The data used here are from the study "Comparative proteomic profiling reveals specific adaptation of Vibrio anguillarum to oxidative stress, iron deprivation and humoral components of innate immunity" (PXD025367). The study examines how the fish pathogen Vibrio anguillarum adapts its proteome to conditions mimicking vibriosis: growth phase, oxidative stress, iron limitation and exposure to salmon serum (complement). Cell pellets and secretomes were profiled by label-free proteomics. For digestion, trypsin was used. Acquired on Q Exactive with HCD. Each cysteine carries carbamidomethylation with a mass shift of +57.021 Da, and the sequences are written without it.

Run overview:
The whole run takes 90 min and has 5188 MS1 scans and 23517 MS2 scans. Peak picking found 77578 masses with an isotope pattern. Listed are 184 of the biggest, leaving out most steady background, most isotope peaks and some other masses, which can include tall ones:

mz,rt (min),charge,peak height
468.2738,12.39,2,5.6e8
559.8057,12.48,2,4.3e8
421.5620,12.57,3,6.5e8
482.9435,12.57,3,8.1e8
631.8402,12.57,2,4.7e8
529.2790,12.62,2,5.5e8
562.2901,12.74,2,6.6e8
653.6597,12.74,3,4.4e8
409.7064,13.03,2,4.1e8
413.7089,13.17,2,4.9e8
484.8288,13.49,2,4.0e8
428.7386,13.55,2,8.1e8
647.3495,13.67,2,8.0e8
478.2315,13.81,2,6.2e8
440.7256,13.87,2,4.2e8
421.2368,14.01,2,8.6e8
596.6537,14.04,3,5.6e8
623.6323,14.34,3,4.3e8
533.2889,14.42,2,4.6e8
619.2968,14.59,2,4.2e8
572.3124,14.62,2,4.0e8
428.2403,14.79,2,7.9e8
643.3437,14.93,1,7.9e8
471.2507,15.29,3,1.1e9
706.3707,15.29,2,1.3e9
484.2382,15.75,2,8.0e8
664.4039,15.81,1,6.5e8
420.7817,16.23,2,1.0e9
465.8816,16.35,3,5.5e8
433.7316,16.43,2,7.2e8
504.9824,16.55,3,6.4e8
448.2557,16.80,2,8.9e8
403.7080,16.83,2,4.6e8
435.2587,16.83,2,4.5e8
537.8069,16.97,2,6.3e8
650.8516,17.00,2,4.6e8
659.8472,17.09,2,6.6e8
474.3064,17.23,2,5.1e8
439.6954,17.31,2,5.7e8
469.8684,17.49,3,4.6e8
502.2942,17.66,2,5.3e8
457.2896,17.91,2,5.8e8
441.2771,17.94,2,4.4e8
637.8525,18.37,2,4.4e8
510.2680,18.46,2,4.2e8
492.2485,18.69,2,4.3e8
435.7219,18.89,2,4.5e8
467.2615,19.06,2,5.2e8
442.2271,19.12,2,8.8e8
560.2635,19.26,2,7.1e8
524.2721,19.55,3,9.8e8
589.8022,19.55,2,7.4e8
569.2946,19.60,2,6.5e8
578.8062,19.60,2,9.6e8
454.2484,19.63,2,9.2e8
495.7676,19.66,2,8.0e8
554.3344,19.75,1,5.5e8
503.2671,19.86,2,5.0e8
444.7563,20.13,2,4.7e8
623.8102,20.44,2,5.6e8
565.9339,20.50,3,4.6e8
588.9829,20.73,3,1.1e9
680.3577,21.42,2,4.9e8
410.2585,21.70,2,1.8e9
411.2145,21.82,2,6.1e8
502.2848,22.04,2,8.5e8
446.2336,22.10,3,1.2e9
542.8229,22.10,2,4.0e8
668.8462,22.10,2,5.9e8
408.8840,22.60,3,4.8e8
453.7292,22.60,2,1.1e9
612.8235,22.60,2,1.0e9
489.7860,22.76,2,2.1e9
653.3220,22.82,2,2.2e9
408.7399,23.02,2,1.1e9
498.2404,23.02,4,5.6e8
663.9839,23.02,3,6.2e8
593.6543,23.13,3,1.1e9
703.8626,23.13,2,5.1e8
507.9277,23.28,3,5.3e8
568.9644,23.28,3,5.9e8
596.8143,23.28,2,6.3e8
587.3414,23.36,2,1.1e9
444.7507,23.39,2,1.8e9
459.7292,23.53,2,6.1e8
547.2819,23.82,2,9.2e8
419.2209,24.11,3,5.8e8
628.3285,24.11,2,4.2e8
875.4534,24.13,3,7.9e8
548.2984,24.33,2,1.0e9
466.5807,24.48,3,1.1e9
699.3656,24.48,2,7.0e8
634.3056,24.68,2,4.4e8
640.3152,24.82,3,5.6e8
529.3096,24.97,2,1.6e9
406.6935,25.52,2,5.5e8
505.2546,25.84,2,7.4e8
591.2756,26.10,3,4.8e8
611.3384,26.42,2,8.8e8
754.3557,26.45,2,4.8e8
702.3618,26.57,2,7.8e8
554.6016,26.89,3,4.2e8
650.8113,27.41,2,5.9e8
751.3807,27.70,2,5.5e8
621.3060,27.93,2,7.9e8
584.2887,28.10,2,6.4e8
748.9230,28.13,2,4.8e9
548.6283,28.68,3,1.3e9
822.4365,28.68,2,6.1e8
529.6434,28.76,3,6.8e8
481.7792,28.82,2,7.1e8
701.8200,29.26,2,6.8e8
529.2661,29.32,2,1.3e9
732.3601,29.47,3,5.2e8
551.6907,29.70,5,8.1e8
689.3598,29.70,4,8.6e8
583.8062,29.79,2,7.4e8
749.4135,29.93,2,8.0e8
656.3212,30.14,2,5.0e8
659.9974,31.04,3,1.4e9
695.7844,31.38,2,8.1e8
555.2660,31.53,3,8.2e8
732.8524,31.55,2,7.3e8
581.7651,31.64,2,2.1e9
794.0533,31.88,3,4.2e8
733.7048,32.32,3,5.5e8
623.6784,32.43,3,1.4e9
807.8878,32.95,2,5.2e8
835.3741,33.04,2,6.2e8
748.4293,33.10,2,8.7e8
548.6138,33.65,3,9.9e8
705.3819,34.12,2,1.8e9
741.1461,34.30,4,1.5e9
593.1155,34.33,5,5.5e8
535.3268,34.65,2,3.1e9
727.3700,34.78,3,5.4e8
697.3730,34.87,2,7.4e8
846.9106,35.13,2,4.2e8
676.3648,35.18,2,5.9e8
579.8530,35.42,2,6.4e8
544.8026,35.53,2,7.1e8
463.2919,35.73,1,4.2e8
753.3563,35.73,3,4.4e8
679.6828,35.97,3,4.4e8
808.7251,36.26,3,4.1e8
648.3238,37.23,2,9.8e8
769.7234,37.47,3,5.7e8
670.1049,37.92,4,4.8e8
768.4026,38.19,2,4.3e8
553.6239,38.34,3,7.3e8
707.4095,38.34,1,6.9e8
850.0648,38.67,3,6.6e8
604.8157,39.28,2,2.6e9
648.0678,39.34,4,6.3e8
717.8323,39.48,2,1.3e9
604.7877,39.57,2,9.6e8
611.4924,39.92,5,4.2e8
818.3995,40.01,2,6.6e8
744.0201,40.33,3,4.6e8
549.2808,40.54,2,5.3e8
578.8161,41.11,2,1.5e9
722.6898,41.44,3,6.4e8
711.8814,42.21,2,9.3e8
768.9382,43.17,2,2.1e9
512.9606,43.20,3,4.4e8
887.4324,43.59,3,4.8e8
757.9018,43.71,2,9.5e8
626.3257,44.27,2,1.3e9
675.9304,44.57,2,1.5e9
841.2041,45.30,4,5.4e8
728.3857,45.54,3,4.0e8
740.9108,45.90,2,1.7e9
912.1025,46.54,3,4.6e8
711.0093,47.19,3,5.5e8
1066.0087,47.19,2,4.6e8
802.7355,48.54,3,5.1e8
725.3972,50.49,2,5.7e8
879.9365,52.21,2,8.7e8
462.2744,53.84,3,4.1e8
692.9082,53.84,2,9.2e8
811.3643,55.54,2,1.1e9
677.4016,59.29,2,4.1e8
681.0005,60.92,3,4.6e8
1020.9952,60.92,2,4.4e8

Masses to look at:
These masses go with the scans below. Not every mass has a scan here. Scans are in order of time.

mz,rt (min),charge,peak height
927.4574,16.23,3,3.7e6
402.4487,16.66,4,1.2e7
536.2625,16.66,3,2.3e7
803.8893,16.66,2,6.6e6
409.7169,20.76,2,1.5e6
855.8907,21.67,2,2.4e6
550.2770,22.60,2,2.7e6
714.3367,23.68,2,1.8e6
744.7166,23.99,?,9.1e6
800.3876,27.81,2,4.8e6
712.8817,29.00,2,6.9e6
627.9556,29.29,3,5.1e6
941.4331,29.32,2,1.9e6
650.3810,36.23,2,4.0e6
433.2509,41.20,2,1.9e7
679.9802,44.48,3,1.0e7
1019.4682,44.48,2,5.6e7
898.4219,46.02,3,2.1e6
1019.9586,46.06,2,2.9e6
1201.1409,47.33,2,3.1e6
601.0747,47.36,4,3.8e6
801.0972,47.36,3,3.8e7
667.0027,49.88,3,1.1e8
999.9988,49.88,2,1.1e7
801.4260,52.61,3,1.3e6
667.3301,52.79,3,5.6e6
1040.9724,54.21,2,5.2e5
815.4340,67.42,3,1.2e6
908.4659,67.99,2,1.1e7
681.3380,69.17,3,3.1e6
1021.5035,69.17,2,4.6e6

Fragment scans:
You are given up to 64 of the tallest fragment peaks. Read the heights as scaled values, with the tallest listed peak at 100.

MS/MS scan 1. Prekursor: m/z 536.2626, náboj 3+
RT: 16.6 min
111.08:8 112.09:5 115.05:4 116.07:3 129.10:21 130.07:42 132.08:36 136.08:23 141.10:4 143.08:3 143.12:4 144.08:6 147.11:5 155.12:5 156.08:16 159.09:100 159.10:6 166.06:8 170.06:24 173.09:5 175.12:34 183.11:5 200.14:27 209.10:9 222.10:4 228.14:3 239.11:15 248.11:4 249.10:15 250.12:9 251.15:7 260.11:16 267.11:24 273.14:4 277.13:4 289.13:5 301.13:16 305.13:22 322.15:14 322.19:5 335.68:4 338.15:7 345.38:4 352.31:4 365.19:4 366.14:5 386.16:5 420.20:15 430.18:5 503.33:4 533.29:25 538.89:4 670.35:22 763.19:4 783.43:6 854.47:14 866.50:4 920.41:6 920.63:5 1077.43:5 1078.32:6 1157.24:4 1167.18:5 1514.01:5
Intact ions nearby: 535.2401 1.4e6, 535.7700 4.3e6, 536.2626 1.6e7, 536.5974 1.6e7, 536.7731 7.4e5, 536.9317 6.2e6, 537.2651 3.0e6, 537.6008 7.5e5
Possible peptides:
  WYHEHALHLNMR | 99%
Peaks accounted for:
ion	m/z
Imm-R-17	112.09
Imm-Y	136.08
Imm-W	159.09
y(1)	175.12
y(2)-17	289.13
a(2)	322.15
HAL internal	322.19
y(5)^2	335.68
EHA internal	338.15
HLN internal	365.19
y(3)	420.20
y(4)	533.29
y(5)	670.35
y(6)	783.43
y(7)	854.47

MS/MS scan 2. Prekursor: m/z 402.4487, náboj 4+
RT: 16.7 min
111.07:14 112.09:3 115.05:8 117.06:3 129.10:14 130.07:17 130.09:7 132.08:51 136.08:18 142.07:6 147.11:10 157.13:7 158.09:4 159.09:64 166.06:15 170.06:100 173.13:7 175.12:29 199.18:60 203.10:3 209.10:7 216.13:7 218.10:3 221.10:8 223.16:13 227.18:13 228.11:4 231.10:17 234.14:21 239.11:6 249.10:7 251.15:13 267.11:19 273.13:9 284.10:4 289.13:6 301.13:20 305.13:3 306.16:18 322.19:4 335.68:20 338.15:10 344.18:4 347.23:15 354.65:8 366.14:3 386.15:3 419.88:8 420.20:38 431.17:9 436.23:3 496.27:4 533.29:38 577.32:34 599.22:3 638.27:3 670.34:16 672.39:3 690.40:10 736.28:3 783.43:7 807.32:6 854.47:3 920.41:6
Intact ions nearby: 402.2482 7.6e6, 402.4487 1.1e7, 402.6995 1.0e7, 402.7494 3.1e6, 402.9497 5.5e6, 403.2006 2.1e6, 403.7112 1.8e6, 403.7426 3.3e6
Same neutral mass as scan 1, at another charge and at about the same time. Recurring here: that scan's y(1), y(3), y(4), y(5), y(5)^2, y(6) and y(7).
Possible peptides:
  WYHEHALHLNMR | 99%
Peaks accounted for:
ion	m/z
Imm-R-17	112.09
Imm-Y	136.08
y(1)-17	158.09
Imm-W	159.09
y(1)	175.12
y(2)-17	289.13
y(2)	306.16
HAL internal	322.19
y(5)^2	335.68
EHA internal	338.15
y(10)^3	419.88
y(3)	420.20
y(8)^2	496.27
y(4)	533.29
y(5)	670.34
y(6)	783.43
y(7)	854.47

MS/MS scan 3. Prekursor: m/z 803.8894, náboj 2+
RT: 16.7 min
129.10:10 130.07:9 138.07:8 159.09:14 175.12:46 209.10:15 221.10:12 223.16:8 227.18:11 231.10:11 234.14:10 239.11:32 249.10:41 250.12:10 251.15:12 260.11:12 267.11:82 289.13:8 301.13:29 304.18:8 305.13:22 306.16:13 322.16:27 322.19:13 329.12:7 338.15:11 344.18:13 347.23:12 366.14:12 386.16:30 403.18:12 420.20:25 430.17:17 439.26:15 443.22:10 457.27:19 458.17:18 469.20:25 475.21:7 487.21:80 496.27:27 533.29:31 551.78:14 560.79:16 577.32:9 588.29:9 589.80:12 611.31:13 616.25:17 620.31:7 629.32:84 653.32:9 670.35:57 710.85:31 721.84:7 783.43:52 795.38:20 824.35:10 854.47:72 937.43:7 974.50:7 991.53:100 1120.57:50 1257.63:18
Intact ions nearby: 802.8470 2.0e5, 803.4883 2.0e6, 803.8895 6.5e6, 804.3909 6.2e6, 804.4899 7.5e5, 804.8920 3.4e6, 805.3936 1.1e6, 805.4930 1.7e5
The same neutral mass as scan 2, at another charge and at about the same time. The peaks in common include that scan's y(1), y(2), y(3), y(4), y(5), y(6), y(7) and y(8)^2.
Possible peptides:
  WYHEHALHLNMR | 99%
Peaks accounted for:
ion	m/z
Imm-W	159.09
y(1)	175.12
HA internal	209.10
LH-28 internal	223.16
HE-28 internal	239.11
HE-18 internal	249.10
LH internal	251.15
HE internal	267.11
y(2)-17	289.13
YH internal	301.13
y(2)	306.16
a(2)	322.16
HAL internal	322.19
EHA internal	338.15
y(3)-17	403.18
y(3)	420.20
YHE internal	430.17
b(3)-18	469.20
HEHA internal	475.21
b(3)	487.21
y(8)^2	496.27
y(4)	533.29
y(9)-18^2	551.78
y(9)^2	560.79
b(4)	616.25
y(10)-18^2	620.31
y(10)^2	629.32
y(5)-17	653.32
y(5)	670.35
y(11)^2	710.85
y(6)	783.43
parent-17^2	795.38
b(6)	824.35
y(7)	854.47
b(7)	937.43
y(8)-17	974.50
y(8)	991.53
y(9)	1120.57
y(10)	1257.63

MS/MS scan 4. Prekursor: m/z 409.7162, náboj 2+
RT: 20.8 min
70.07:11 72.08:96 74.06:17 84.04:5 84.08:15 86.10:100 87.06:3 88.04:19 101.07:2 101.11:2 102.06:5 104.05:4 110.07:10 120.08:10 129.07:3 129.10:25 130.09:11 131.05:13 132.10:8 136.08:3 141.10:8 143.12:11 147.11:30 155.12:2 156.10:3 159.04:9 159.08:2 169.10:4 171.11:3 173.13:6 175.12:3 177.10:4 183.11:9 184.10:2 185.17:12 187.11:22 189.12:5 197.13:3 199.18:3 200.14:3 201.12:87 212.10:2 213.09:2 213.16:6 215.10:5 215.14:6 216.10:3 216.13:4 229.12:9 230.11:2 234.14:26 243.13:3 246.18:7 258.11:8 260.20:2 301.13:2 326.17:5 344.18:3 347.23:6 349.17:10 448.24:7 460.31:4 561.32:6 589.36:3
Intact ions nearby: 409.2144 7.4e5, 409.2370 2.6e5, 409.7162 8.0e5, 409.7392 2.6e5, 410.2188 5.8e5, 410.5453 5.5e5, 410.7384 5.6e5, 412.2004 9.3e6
Possible peptides:
  [Carbamyl]-DVLVDSK | 90%
Peaks accounted for:
ion	m/z
Imm-V	72.08
Imm-K-17	84.08
Imm-L/I	86.10
Imm-D	88.04
Imm-K	101.11
y(1)-18	129.10
y(1)-17	130.09
a(1)	131.05
y(1)	147.11
b(1)	159.04
VL-28 internal	185.17
VD-28 internal	187.11
VL internal	213.16
VD internal	215.10
y(2)-18	216.13
a(2)	230.11
y(2)	234.14
b(2)	258.11
y(3)	349.17
y(4)	448.24
y(5)	561.32

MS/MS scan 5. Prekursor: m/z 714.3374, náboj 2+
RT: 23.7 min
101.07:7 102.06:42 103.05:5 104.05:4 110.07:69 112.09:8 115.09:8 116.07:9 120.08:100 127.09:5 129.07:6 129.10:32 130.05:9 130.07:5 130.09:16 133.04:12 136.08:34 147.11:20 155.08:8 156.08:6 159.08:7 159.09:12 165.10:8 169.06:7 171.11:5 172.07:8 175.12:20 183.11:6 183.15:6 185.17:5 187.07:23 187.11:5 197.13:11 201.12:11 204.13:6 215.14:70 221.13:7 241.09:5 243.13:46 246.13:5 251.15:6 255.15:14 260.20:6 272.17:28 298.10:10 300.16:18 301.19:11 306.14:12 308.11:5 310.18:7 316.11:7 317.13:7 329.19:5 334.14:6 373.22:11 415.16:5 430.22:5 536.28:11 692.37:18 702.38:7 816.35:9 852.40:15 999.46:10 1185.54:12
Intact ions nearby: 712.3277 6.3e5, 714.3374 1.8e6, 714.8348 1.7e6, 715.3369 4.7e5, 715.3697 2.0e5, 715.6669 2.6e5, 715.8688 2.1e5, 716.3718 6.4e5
Possible peptides:
  LEGEFCGVYTPR | 99%
Peaks accounted for:
ion	m/z
Imm-E	102.06
Imm-R-17	112.09
Imm-F	120.08
Imm-C(cam)	133.04
Imm-Y	136.08
EG-28 internal	159.08
EG-18 internal	169.06
y(1)	175.12
EG internal	187.07
a(2)	215.14
b(2)	243.13
y(2)-17	255.15
y(2)	272.17
EGE-18 internal	298.10
b(3)	300.16
FC internal	308.11
EGE internal	316.11
CGV internal	317.13
GEF internal	334.14
y(3)	373.22
y(4)	536.28
y(6)	692.37
y(7)	852.40
y(8)	999.46
y(10)	1185.54

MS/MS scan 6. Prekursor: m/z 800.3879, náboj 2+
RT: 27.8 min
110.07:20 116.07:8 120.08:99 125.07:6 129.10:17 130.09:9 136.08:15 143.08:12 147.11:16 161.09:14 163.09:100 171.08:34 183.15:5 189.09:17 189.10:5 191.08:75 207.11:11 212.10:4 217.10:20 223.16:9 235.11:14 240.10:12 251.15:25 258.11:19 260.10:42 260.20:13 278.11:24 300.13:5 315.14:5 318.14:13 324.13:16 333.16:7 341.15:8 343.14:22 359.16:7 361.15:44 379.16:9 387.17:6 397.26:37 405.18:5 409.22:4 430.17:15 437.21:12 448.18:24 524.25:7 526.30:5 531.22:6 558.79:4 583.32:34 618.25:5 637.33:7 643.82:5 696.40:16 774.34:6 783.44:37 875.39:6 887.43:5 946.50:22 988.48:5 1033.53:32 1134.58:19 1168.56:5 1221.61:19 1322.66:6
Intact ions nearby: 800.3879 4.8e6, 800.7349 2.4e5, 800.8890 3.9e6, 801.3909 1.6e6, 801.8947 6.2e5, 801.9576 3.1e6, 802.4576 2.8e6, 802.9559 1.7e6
Possible peptides:
  [Carbamyl]-FSTSTSYSLGEHLK | 90%
Peaks accounted for:
ion	m/z
Imm-H	110.07
Imm-F	120.08
y(1)-18	129.10
y(1)-17	130.09
Imm-Y	136.08
y(1)	147.11
ST-28 internal	161.09
a(1)	163.09
ST-18 internal	171.08
ST internal	189.09
b(1)	191.08
HL-28 internal	223.16
HL internal	251.15
b(2)-18	260.10
y(2)	260.20
b(2)	278.11
GEH internal	324.13
b(3)-18	361.15
b(3)	379.16
y(3)	397.26
LGEH internal	437.21
b(4)-18	448.18
y(4)	526.30
y(10)-18^2	558.79
y(5)	583.32
y(6)	696.40
y(7)	783.44
y(8)	946.50
y(9)	1033.53
y(10)	1134.58
y(11)	1221.61
y(12)	1322.66

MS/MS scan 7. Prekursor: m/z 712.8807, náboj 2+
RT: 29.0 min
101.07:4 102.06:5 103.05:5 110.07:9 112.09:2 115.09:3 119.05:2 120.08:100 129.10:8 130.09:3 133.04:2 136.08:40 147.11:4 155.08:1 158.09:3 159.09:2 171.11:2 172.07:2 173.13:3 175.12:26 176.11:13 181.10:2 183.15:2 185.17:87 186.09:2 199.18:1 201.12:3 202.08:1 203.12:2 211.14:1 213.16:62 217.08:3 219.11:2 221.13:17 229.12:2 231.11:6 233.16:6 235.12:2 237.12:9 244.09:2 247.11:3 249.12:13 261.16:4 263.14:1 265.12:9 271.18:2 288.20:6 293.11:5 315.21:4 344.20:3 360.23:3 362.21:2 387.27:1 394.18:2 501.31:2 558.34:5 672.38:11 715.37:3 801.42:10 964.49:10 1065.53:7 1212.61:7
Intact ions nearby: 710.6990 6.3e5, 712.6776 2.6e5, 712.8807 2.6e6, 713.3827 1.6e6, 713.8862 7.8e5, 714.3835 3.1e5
Possible peptides:
  VLFTYENGNVLR | 99%
Peaks accounted for:
ion	m/z
Imm-E	102.06
Imm-R-17	112.09
Imm-F	120.08
Imm-Y	136.08
y(1)-17	158.09
NG internal	172.07
y(1)	175.12
a(2)	185.17
b(2)	213.16
FT-28 internal	221.13
FT-18 internal	231.11
LF-28 internal	233.16
TY-28 internal	237.12
EN internal	244.09
TY-18 internal	247.11
FT internal	249.12
LF internal	261.16
TY internal	265.12
y(2)-17	271.18
y(2)	288.20
YE internal	293.11
LFT-18 internal	344.20
b(3)	360.23
LFT internal	362.21
y(3)	387.27
y(4)	501.31
y(5)	558.34
y(6)	672.38
y(7)	801.42
y(8)	964.49
y(9)	1065.53
y(10)	1212.61

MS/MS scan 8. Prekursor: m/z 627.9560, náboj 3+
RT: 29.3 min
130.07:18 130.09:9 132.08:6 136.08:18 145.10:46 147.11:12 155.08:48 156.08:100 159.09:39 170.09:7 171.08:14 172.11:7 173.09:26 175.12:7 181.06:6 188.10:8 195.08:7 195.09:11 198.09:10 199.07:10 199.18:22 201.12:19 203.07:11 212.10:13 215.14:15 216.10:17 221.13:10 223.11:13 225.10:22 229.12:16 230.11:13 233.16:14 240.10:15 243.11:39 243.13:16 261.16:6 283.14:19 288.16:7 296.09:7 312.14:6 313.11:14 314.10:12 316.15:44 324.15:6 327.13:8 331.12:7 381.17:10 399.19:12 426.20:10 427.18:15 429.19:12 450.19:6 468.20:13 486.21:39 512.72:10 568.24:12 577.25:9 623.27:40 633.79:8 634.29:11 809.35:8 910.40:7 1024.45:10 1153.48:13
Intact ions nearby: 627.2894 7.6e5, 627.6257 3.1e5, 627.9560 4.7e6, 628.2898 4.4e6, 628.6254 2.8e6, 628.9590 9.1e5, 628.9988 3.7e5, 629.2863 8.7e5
Possible peptides:
  ATQSDLIENTWHGWSH | 99%
Peaks accounted for:
ion	m/z
a(2)	145.10
b(2)-18	155.08
y(1)	156.08
Imm-W	159.09
b(2)	173.09
QS-28 internal	188.10
HG internal	195.09
QS-18 internal	198.09
DL-28 internal	201.12
SD internal	203.07
TQ-18 internal	212.10
IE-28 internal	215.14
QS internal	216.10
y(2)-18	225.10
DL internal	229.12
TQ internal	230.11
y(2)	243.11
IE internal	243.13
b(3)-18	283.14
y(5)^2	312.14
QSD-18 internal	313.11
SDL internal	316.15
WH internal	324.15
QSD internal	331.12
WHG internal	381.17
y(3)	429.19
y(4)-18	468.20
y(4)	486.21
y(8)^2	512.72
y(9)-18^2	568.24
y(9)^2	577.25
y(5)	623.27
y(10)^2	633.79
y(10)^2 isotope	634.29
y(6)	809.35
y(7)	910.40
y(8)	1024.45
y(9)	1153.48

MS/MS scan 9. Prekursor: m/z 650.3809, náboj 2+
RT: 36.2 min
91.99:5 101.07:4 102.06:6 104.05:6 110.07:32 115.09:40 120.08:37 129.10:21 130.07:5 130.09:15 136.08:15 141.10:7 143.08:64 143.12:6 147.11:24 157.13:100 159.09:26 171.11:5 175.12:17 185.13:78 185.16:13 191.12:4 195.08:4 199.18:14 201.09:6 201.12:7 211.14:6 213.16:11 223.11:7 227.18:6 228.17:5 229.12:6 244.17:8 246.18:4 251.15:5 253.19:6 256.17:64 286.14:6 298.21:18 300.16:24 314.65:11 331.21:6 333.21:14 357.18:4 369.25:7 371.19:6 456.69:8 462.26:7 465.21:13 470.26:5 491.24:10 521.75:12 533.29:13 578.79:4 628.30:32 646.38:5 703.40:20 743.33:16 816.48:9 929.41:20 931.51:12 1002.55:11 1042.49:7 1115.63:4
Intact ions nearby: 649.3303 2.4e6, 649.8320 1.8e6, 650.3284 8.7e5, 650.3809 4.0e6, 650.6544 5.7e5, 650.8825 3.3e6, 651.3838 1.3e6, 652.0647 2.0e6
Possible peptides:
  ALAIDDQISLLK | 75%
Peaks accounted for:
ion	m/z
Imm-Q	101.07
y(1)-18	129.10
y(1)-17	130.09
y(1)	147.11
a(2)	157.13
b(2)	185.13
a(3)	228.17
b(3)	256.17
LAI internal	298.21
AID internal	300.16
DQI internal	357.18
b(4)	369.25
y(7)	816.48
y(8)	931.51
y(10)	1115.63

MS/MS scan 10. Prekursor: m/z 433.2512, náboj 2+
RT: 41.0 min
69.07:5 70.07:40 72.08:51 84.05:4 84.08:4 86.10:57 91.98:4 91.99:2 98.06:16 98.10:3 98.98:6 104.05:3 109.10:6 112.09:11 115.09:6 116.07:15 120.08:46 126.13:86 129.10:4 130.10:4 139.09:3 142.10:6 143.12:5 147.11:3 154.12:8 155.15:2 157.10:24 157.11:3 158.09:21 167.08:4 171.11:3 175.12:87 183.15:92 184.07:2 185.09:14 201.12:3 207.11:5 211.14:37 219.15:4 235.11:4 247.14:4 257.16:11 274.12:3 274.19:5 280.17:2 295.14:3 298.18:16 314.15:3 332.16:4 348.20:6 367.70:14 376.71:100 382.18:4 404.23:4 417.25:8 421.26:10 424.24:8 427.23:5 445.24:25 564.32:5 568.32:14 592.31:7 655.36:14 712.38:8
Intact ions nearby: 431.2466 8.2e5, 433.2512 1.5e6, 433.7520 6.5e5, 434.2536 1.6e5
Possible peptides:
  IPAYFVR | 85%
Peaks accounted for:
ion	m/z
Imm-P	70.07
Imm-V	72.08
Imm-L/I	86.10
Imm-R-17	112.09
Imm-F	120.08
y(1)-18	157.11
y(1)-17	158.09
y(1)	175.12
a(2)	183.15
AY-28 internal	207.11
b(2)	211.14
FV-28 internal	219.15
AY internal	235.11
FV internal	247.14
y(2)-17	257.16
y(2)	274.19
PAY internal	332.16
y(6)^2	376.71
AYF internal	382.18
y(3)-17	404.23
a(4)	417.25
y(3)	421.26
parent-18^2	424.24
b(4)-18	427.23
b(4)	445.24
a(5)	564.32
b(5)	592.31
y(5)	655.36

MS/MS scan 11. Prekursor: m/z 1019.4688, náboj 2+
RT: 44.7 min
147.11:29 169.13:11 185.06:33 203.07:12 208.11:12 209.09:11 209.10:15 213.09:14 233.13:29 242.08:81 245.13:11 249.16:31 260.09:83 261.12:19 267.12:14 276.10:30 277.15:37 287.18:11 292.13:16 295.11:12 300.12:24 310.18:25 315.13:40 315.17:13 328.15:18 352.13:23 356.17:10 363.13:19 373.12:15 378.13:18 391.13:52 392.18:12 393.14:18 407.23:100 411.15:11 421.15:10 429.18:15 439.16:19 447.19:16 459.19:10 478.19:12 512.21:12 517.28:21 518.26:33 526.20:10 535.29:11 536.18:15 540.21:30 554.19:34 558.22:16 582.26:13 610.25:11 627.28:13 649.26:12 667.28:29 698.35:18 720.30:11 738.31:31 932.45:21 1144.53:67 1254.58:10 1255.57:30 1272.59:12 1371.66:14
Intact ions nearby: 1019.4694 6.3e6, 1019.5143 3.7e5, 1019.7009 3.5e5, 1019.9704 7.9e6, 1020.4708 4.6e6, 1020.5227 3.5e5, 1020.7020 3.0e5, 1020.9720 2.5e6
Possible peptides:
  DSGMYLVQPDSFYQPYK | 99%
Peaks accounted for:
ion	m/z
y(1)	147.11
b(2)-18	185.06
b(2)	203.07
PD internal	213.09
PY-28 internal	233.13
b(3)-18	242.08
YL-28 internal	249.16
b(3)	260.09
PY internal	261.12
MY-28 internal	267.12
SGM internal	276.10
YL internal	277.15
YQ internal	292.13
MY internal	295.11
PDS internal	300.12
y(2)	310.18
GMY internal	352.13
a(4)	363.13
b(4)-18	373.12
b(4)	391.13
y(3)	407.23
SGMY internal	439.16
PDSF internal	447.19
y(4)-18	517.28
y(4)-17	518.26
a(5)	526.20
y(4)	535.29
b(5)-18	536.18
b(5)	554.19
PDSFY internal	610.25
b(6)-18	649.26
b(6)	667.28
y(5)	698.35
PDSFYQ internal	738.31
y(7)	932.45
y(9)	1144.53
y(10)-18	1254.58
y(10)-17	1255.57
y(10)	1272.59
y(11)	1371.66

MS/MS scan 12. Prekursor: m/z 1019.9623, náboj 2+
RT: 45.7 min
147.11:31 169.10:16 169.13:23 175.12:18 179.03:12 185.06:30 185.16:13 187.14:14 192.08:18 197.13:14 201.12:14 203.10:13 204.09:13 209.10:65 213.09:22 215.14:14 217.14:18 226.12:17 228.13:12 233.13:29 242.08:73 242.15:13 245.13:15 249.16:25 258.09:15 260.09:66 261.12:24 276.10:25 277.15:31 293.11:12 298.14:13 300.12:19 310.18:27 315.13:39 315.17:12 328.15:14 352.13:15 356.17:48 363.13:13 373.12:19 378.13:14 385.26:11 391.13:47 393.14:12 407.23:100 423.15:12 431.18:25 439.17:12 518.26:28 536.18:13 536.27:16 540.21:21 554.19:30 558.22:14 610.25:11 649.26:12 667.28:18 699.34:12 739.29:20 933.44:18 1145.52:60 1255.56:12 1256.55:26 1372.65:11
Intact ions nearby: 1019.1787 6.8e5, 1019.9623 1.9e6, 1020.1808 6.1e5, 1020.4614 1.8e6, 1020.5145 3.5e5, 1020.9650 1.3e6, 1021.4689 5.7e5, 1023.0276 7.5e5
Against scan 11, this peptide measures about 0.99 Da heavier. Shared peaks include scan 11's b(3), b(4), b(5), b(6), y(1), y(2) and y(3). Moved by the same mass: scan 11's y(4) to 536.27, y(5) to 699.34, y(7) to 933.44, y(9) to 1145.52, y(11) to 1372.65.
Possible peptides:
  DSGMYLVQPDSFYQ[Deamidated]PYK | 99%
Peaks accounted for:
ion	m/z
y(1)	147.11
b(2)-18	185.06
PD internal	213.09
QP internal	226.12
VQ internal	228.13
PY-28 internal	233.13
b(3)-18	242.08
YL-28 internal	249.16
SGM-18 internal	258.09
b(3)	260.09
PY internal	261.12
SGM internal	276.10
YL internal	277.15
YQ[Deamidated] internal	293.11
PDS internal	300.12
y(2)	310.18
GMY internal	352.13
a(4)	363.13
b(4)-18	373.12
b(4)	391.13
y(3)	407.23
SGMY internal	439.17
y(4)-18	518.26
b(5)-18	536.18
y(4)	536.27
b(5)	554.19
PDSFY internal	610.25
b(6)-18	649.26
b(6)	667.28
y(5)	699.34
PDSFYQ[Deamidated] internal	739.29
y(7)	933.44
y(9)	1145.52
y(10)-18	1255.56
y(10)-17	1256.55
y(11)	1372.65

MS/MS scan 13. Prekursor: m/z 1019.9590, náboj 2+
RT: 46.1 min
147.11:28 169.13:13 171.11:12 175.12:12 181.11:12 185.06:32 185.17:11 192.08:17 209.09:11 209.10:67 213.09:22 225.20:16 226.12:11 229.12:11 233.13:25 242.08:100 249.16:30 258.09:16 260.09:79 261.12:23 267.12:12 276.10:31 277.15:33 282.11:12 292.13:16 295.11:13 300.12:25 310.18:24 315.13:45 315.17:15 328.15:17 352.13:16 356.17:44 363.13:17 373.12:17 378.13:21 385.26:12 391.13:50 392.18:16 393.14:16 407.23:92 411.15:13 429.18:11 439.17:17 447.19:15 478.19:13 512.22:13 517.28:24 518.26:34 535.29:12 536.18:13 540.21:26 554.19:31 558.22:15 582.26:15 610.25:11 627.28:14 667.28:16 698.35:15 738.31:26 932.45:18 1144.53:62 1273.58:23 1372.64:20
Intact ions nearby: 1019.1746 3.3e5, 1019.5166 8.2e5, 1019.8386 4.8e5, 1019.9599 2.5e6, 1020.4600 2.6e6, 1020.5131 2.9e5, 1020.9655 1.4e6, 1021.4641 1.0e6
The same precursor as scan 12 and at about the same time. A modification may sit on another residue here, which would move the fragments between the two sites. Recurring here: scan 12's b(3), b(4), b(5), b(6), y(1), y(2), y(3) and y(11).
Possible peptides:
  DSGMYLVQ[Deamidated]PDSFYQPYK | 99%
Peaks accounted for:
ion	m/z
y(1)	147.11
b(2)-18	185.06
PD internal	213.09
QP internal	226.12
VQ[Deamidated] internal	229.12
PY-28 internal	233.13
b(3)-18	242.08
YL-28 internal	249.16
SGM-18 internal	258.09
b(3)	260.09
PY internal	261.12
MY-28 internal	267.12
SGM internal	276.10
YL internal	277.15
PDS-18 internal	282.11
YQ internal	292.13
MY internal	295.11
PDS internal	300.12
y(2)	310.18
GMY internal	352.13
a(4)	363.13
b(4)-18	373.12
b(4)	391.13
y(3)	407.23
SGMY internal	439.17
PDSF internal	447.19
y(4)-18	517.28
y(4)-17	518.26
y(4)	535.29
b(5)-18	536.18
b(5)	554.19
PDSFY internal	610.25
b(6)	667.28
y(5)	698.35
PDSFYQ internal	738.31
y(7)	932.45
y(9)	1144.53
y(10)	1273.58
y(11)	1372.64

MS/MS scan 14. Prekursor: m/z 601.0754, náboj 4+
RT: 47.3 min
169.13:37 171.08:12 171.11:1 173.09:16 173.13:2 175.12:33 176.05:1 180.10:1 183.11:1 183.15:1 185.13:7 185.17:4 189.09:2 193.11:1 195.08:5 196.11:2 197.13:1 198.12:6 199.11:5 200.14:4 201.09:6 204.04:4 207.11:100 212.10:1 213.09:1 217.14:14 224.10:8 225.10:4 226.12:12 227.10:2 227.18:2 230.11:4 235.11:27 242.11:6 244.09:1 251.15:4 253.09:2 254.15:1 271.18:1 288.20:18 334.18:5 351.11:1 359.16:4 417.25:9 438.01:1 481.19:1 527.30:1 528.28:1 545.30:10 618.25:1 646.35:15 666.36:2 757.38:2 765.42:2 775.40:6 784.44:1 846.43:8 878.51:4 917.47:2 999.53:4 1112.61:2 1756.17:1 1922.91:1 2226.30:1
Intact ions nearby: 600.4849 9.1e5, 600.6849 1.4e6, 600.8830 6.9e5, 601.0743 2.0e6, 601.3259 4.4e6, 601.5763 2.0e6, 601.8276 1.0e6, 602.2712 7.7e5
Possible peptides:
  SFVISHLTNILASTAAETQELR | 99%
Peaks accounted for:
ion	m/z
ST-18 internal	171.08
TA internal	173.09
y(1)	175.12
LA internal	185.13
ST internal	189.09
AE internal	201.09
a(2)	207.11
TQ-18 internal	212.10
SH internal	225.10
IL internal	227.18
TQ internal	230.11
b(2)	235.11
HL internal	251.15
y(2)-17	271.18
y(2)	288.20
b(3)	334.18
ETQ internal	359.16
y(3)	417.25
y(4)-18	527.30
y(4)-17	528.28
y(4)	545.30
y(5)	646.35
y(6)-18	757.38
y(6)	775.40
b(7)	784.44
y(7)	846.43
y(8)	917.47
b(9)	999.53
b(10)	1112.61

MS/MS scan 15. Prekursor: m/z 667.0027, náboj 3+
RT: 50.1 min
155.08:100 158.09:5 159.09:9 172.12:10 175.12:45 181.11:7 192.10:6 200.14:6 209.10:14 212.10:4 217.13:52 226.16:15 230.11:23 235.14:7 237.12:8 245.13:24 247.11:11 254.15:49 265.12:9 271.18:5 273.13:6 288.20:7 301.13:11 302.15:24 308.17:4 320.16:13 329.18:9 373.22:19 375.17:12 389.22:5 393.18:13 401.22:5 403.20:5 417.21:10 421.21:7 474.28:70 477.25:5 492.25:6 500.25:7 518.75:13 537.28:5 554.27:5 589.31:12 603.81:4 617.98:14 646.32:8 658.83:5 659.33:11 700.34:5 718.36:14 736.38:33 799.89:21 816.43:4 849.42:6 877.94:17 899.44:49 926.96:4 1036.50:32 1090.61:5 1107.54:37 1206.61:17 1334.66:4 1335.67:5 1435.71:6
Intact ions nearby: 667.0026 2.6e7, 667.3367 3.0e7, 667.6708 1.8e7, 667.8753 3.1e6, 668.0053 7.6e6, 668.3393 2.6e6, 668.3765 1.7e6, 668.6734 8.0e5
Possible peptides:
  FPGVYTQVAHYFDWIR | 99%
Peaks accounted for:
ion	m/z
PG internal	155.08
y(1)-17	158.09
Imm-W	159.09
y(1)	175.12
AH-28 internal	181.11
AH internal	209.10
TQ-18 internal	212.10
a(2)	217.13
TQ internal	230.11
YT-28 internal	237.12
b(2)	245.13
YT-18 internal	247.11
PGV internal	254.15
YT internal	265.12
y(2)-17	271.18
HY-28 internal	273.13
y(2)	288.20
HY internal	301.13
b(3)	302.15
VAH internal	308.17
GVY internal	320.16
TQV internal	329.18
a(4)	373.22
YTQ-18 internal	375.17
YTQ internal	393.18
b(4)	401.22
PGVY internal	417.21
GVYT internal	421.21
y(3)	474.28
VYTQ internal	492.25
y(7)^2	518.75
y(8)^2	554.27
y(4)	589.31
y(9)^2	603.81
y(15)^3	617.98
PGVYTQ internal	646.32
y(10)-18^2	658.83
y(10)-17^2	659.33
y(11)^2	718.36
y(5)	736.38
y(12)^2	799.89
y(13)^2	849.42
y(14)^2	877.94
y(6)	899.44
y(7)	1036.50
y(8)	1107.54
y(9)	1206.61
y(10)	1334.66
y(10) isotope	1335.67
y(11)	1435.71

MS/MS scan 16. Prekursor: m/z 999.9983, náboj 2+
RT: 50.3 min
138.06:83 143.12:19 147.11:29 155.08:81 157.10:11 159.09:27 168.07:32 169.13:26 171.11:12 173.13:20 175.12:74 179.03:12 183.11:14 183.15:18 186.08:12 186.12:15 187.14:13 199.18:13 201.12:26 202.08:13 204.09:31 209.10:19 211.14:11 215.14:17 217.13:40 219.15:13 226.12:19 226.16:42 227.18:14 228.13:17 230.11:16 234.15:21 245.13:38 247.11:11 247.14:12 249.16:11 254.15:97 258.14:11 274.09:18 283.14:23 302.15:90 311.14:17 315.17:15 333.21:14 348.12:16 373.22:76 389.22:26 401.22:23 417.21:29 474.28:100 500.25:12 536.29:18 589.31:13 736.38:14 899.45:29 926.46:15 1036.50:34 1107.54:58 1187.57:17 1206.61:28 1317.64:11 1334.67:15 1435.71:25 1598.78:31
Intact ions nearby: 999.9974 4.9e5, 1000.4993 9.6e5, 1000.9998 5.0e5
Same neutral mass as scan 15, at another charge and at about the same time. The peaks in common include scan 15's y(4), y(5), y(6), y(7), y(8), y(9), y(10) and y(11).
Possible peptides:
  FPGVYTQVAHYFDWIR | 99%
Peaks accounted for:
ion	m/z
Imm-W	159.09
y(1)	175.12
a(2)	217.13
b(2)	245.13
PGV internal	254.15
b(3)	302.15
a(4)	373.22
b(4)	401.22
PGVY internal	417.21
y(3)	474.28
y(4)	589.31
y(5)	736.38
y(6)	899.45
y(15)^2	926.46
y(7)	1036.50
y(8)	1107.54
y(9)	1206.61
y(10)-17	1317.64
y(10)	1334.67
y(11)	1435.71
y(12)	1598.78

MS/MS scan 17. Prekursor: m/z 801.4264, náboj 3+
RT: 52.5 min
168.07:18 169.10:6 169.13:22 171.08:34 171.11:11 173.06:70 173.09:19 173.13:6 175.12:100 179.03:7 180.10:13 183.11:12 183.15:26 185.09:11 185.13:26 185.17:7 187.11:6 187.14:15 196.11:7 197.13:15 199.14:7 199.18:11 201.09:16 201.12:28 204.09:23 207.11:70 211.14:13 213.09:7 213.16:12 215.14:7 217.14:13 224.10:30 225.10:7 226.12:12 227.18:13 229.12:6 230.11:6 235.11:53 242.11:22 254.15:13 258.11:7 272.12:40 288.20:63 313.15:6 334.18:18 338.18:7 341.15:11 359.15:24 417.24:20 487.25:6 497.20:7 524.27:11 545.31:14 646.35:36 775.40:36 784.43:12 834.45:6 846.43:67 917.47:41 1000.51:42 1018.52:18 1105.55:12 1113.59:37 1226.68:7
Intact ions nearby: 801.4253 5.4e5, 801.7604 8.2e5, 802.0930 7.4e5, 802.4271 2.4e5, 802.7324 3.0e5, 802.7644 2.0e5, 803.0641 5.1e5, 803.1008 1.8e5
Against scan 14, the neutral mass is about 0.98 Da heavier. Shared peaks include that scan's y(1), y(2), y(3), y(4), y(5), y(6), y(7) and y(8). Shifted by that mass: scan 14's b(9) to 1000.51, b(10) to 1113.59.
Possible peptides:
  SFVISHLTN[Deamidated]ILASTAAETQELR | 98%
Peaks accounted for:
ion	m/z
TA internal	173.09
IS-28 internal	173.13
y(1)	175.12
IS-18 internal	183.11
LA internal	185.13
VI-28 internal	185.17
LT-28 internal	187.14
LT-18 internal	197.13
IL-28 internal	199.18
AE internal	201.09
IS internal	201.12
a(2)	207.11
VI internal	213.16
LT internal	215.14
SH internal	225.10
IL internal	227.18
N[Deamidated]I internal	229.12
TQ internal	230.11
b(2)	235.11
QE internal	258.11
AAE internal	272.12
y(2)	288.20
b(3)	334.18
ISH internal	338.18
ETQ-18 internal	341.15
ETQ internal	359.15
y(3)	417.24
y(4)	545.31
y(5)	646.35
y(6)	775.40
b(7)	784.43
y(7)	846.43
y(8)	917.47
b(9)	1000.51
y(9)	1018.52
y(10)	1105.55
b(10)	1113.59
b(11)	1226.68

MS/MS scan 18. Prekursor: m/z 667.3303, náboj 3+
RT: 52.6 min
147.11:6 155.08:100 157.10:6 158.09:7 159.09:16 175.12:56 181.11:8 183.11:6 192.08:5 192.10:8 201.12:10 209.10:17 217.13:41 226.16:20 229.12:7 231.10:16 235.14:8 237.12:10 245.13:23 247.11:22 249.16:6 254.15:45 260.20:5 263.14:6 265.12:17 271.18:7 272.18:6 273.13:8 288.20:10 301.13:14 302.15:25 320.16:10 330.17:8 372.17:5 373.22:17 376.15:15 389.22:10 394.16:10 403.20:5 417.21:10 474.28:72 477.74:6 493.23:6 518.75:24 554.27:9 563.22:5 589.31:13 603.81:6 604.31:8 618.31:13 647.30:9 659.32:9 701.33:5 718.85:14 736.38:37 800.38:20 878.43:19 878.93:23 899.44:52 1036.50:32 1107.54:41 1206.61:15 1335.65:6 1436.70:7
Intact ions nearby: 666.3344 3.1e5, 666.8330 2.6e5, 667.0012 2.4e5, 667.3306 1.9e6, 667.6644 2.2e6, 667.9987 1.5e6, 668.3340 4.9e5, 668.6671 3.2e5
Compared with scan 15, the neutral mass is about 0.98 Da heavier. Recurring here: scan 15's y(5), y(6), y(7), y(7)^2, y(8), y(8)^2, y(9) and y(9)^2. Moved by the same mass, divided by the ion's charge: that scan's y(10) to 1335.65, y(11) to 1436.70, y(11)^2 to 718.85, y(12)^2 to 800.38, y(14)^2 to 878.43.
Possible peptides:
  FPGVYTQ[Deamidated]VAHYFDWIR | 99%
Peaks accounted for:
ion	m/z
PG internal	155.08
GV internal	157.10
y(1)-17	158.09
Imm-W	159.09
y(1)	175.12
AH-28 internal	181.11
Q[Deamidated]V-28 internal	201.12
AH internal	209.10
a(2)	217.13
Q[Deamidated]V internal	229.12
TQ[Deamidated] internal	231.10
VY-28 internal	235.14
YT-28 internal	237.12
b(2)	245.13
YT-18 internal	247.11
PGV internal	254.15
VY internal	263.14
YT internal	265.12
y(2)-17	271.18
HY-28 internal	273.13
y(2)	288.20
HY internal	301.13
b(3)	302.15
GVY internal	320.16
TQ[Deamidated]V internal	330.17
AHY internal	372.17
YTQ[Deamidated]-18 internal	376.15
YTQ[Deamidated] internal	394.16
PGVY internal	417.21
y(3)	474.28
VYTQ[Deamidated] internal	493.23
y(7)^2	518.75
y(8)^2	554.27
HYFD internal	563.22
y(4)	589.31
y(9)^2	603.81
y(15)^3	618.31
PGVYTQ[Deamidated] internal	647.30
y(10)-18^2	659.32
y(11)^2	718.85
y(5)	736.38
y(12)^2	800.38
y(14)^2	878.43
y(14)^2 isotope	878.93
y(6)	899.44
y(7)	1036.50
y(8)	1107.54
y(9)	1206.61
y(10)	1335.65
y(11)	1436.70

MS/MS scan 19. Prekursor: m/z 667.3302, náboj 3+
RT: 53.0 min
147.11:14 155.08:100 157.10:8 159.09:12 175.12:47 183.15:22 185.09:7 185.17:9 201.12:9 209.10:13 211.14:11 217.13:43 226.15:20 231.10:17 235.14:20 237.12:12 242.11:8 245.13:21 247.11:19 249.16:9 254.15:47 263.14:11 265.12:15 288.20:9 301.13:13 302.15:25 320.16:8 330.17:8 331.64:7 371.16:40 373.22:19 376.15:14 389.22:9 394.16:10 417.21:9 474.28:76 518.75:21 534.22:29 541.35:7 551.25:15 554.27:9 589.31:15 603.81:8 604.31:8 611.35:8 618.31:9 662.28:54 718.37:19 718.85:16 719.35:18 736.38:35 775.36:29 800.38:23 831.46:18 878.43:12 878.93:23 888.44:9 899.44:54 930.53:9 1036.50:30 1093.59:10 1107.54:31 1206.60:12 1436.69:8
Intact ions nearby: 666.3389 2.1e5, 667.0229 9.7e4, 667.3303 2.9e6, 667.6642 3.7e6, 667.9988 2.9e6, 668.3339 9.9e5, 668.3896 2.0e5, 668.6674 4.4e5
Same precursor as scan 18 and at about the same time. The peaks in common include that scan's y(8)^2, y(9), y(9)^2, y(11), y(11)^2, y(12)^2, y(14)^2 and y(15)^3.
Possible peptides:
  FPGVYTQ[Deamidated]VAHYFDWIR | 98%
Peaks accounted for:
ion	m/z
PG internal	155.08
GV internal	157.10
Imm-W	159.09
y(1)	175.12
AH internal	209.10
a(2)	217.13
TQ[Deamidated] internal	231.10
VY-28 internal	235.14
YT-28 internal	237.12
b(2)	245.13
YT-18 internal	247.11
PGV internal	254.15
VY internal	263.14
YT internal	265.12
y(2)	288.20
HY internal	301.13
b(3)	302.15
GVY internal	320.16
TQ[Deamidated]V internal	330.17
YTQ[Deamidated]-18 internal	376.15
YTQ[Deamidated] internal	394.16
PGVY internal	417.21
y(3)	474.28
y(7)^2	518.75
y(8)^2	554.27
y(4)	589.31
y(9)^2	603.81
y(9)^2 isotope	604.31
y(15)^3	618.31
y(5)-18	718.37
y(11)^2	718.85
y(5)-17	719.35
y(5)	736.38
y(12)^2	800.38
y(14)^2	878.43
y(14)^2 isotope	878.93
y(6)	899.44
y(7)	1036.50
y(8)	1107.54
y(9)	1206.60
y(11)	1436.69

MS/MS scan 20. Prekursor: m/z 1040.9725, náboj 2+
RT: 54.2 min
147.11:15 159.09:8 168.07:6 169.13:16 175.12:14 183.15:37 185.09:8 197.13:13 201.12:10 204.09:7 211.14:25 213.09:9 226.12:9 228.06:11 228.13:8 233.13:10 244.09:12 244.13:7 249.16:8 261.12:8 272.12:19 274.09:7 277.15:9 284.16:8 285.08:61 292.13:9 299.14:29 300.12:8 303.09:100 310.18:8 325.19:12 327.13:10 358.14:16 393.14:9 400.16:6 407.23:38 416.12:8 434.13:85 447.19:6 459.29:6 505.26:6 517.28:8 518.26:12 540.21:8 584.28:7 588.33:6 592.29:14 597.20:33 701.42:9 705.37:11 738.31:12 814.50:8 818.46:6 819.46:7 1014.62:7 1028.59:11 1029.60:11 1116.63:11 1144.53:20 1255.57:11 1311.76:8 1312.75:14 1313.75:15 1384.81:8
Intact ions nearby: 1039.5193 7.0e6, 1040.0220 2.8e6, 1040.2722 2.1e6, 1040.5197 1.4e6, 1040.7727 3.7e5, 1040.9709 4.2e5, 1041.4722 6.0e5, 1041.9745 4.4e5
Possible peptides:
  [Carbamyl]-DSGMYLVQPDSFYQPYK | 40%
Peaks accounted for:
ion	m/z
y(1)	147.11
PD-28 internal	185.09
PD internal	213.09
QP internal	226.12
b(2)-18	228.06
VQ internal	228.13
PY-28 internal	233.13
YL-28 internal	249.16
PY internal	261.12
YL internal	277.15
b(3)-18	285.08
YQ internal	292.13
PDS internal	300.12
b(3)	303.09
y(2)	310.18
VQP internal	325.19
y(3)	407.23
b(4)-18	416.12
b(4)	434.13
PDSF internal	447.19
y(4)-18	517.28
y(4)-17	518.26
b(5)	597.20
PDSFYQ internal	738.31
y(9)	1144.53
y(10)-17	1255.57

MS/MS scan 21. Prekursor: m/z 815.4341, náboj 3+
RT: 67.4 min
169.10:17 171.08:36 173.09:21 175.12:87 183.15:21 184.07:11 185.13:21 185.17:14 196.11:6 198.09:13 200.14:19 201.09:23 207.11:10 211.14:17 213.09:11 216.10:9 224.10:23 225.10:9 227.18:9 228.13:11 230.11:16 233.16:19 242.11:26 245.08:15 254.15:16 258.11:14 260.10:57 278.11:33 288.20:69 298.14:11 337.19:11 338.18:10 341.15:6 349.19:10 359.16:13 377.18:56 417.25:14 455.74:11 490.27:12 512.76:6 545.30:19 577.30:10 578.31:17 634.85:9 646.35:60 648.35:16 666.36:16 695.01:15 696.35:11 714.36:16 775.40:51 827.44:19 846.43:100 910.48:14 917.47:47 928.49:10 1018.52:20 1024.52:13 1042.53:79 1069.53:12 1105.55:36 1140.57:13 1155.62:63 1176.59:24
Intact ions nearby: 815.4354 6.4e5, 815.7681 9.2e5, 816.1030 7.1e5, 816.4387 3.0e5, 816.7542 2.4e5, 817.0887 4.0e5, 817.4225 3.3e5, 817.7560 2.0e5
Relative to scan 14, the neutral mass is about 43.01 Da heavier. Shared peaks include that scan's y(1), y(2), y(3), y(4), y(5), y(6), y(7) and y(8). Shifted by that mass: that scan's b(2) to 278.11, b(3) to 377.18, b(7) to 827.44, b(9) to 1042.53, b(10) to 1155.62.
Possible peptides:
  [Carbamyl]-SFVISHLTNILASTAAETQELR | 90%
Peaks accounted for:
ion	m/z
TA internal	173.09
y(1)	175.12
LA internal	185.13
TN-18 internal	198.09
NI-28 internal	200.14
AE internal	201.09
TN internal	216.10
SH internal	225.10
IL internal	227.18
NI internal	228.13
TQ internal	230.11
QE internal	258.11
b(2)-18	260.10
b(2)	278.11
y(2)	288.20
ISH internal	338.18
ETQ-18 internal	341.15
a(3)	349.19
ETQ internal	359.16
b(3)	377.18
y(3)	417.25
b(8)-18^2	455.74
b(4)	490.27
b(9)-18^2	512.76
y(4)	545.30
b(5)	577.30
b(10)^2	578.31
b(11)^2	634.85
y(5)	646.35
b(6)-18	696.35
b(6)	714.36
y(6)	775.40
b(7)	827.44
y(7)	846.43
b(8)-18	910.48
y(8)	917.47
b(8)	928.49
y(9)	1018.52
b(9)-18	1024.52
b(9)	1042.53
y(10)	1105.55
b(10)	1155.62
y(11)	1176.59

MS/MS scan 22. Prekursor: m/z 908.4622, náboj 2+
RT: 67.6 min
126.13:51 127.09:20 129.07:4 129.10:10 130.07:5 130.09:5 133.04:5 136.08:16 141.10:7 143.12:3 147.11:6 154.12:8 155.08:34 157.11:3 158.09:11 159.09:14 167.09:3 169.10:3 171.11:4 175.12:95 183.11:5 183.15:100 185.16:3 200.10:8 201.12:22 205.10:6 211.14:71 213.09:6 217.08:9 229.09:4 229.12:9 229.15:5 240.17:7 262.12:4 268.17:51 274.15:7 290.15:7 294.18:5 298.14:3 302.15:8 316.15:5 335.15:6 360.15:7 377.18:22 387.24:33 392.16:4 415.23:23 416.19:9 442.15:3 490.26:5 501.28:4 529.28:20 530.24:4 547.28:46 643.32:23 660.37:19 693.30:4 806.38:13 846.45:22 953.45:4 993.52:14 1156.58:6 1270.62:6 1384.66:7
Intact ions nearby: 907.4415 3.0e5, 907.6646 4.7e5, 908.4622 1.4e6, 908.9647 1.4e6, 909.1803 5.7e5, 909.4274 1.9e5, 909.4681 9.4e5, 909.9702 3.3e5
Possible peptides: no peptide assigned

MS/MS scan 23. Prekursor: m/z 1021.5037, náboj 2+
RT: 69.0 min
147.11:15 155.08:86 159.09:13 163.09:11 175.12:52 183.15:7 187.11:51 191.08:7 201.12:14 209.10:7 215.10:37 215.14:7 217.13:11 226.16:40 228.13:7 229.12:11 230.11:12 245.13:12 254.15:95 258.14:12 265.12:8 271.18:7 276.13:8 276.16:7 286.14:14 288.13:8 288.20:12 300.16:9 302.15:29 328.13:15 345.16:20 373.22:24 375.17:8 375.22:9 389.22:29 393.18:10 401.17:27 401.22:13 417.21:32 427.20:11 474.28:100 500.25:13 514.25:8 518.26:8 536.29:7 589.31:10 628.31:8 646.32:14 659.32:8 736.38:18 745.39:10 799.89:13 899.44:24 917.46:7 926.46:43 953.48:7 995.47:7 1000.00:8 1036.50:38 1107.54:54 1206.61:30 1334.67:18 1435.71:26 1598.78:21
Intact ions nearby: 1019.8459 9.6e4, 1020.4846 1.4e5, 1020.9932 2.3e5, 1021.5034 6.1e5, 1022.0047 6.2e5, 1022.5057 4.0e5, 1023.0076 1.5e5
Relative to scan 15, the neutral mass is about 43.01 Da heavier. Shared peaks include that scan's y(5), y(6), y(7), y(8), y(9), y(10), y(11) and y(12)^2. Moved by the same mass: scan 15's b(2) to 288.13, b(3) to 345.16.
Possible peptides:
  [Carbamyl]-FPGVYTQVAHYFDWIR | 85%
Peaks accounted for:
ion	m/z
PG internal	155.08
Imm-W	159.09
a(1)	163.09
y(1)	175.12
b(1)	191.08
AH internal	209.10
QV internal	228.13
TQ internal	230.11
PGV internal	254.15
YT internal	265.12
y(2)-17	271.18
b(2)	288.13
y(2)	288.20
b(3)	345.16
YTQ-18 internal	375.17
YTQ internal	393.18
PGVY internal	417.21
y(3)	474.28
PGVYT internal	518.26
y(4)	589.31
PGVYTQ internal	646.32
y(10)-17^2	659.32
y(5)	736.38
y(12)^2	799.89
y(6)	899.44
b(8)-18	917.46
y(15)^2	926.46
y(7)	1036.50
y(8)	1107.54
y(9)	1206.61
y(10)	1334.67
y(11)	1435.71
y(12)	1598.78

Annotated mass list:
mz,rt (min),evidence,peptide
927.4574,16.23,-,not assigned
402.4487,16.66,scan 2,WYHEHALHLNMR
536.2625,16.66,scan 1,WYHEHALHLNMR
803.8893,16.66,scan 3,WYHEHALHLNMR
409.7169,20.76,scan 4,[Carbamyl]-DVLVDSK
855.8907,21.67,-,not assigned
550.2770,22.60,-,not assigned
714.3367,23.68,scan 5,LEGEFCGVYTPR
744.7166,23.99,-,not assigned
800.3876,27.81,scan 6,[Carbamyl]-FSTSTSYSLGEHLK
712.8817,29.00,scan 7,VLFTYENGNVLR
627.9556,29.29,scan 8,ATQSDLIENTWHGWSH
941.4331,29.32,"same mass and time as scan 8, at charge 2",ATQSDLIENTWHGWSH
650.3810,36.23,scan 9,ALAIDDQISLLK (uncertain)
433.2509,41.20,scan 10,IPAYFVR
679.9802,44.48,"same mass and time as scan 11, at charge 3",DSGMYLVQPDSFYQPYK
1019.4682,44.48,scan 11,DSGMYLVQPDSFYQPYK
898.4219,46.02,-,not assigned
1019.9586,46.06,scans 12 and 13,DSGMYLVQ[Deamidated]PDSFYQPYK
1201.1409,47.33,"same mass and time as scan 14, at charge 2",SFVISHLTNILASTAAETQELR
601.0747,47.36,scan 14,SFVISHLTNILASTAAETQELR
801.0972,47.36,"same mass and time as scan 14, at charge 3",SFVISHLTNILASTAAETQELR
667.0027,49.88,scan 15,FPGVYTQVAHYFDWIR
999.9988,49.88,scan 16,FPGVYTQVAHYFDWIR
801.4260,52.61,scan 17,SFVISHLTN[Deamidated]ILASTAAETQELR
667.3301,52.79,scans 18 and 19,FPGVYTQ[Deamidated]VAHYFDWIR
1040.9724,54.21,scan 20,[Carbamyl]-DSGMYLVQPDSFYQPYK (only a guess)
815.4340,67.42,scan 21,[Carbamyl]-SFVISHLTNILASTAAETQELR
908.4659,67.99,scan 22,not assigned
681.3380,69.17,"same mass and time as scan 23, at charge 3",[Carbamyl]-FPGVYTQVAHYFDWIR
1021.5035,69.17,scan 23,[Carbamyl]-FPGVYTQVAHYFDWIR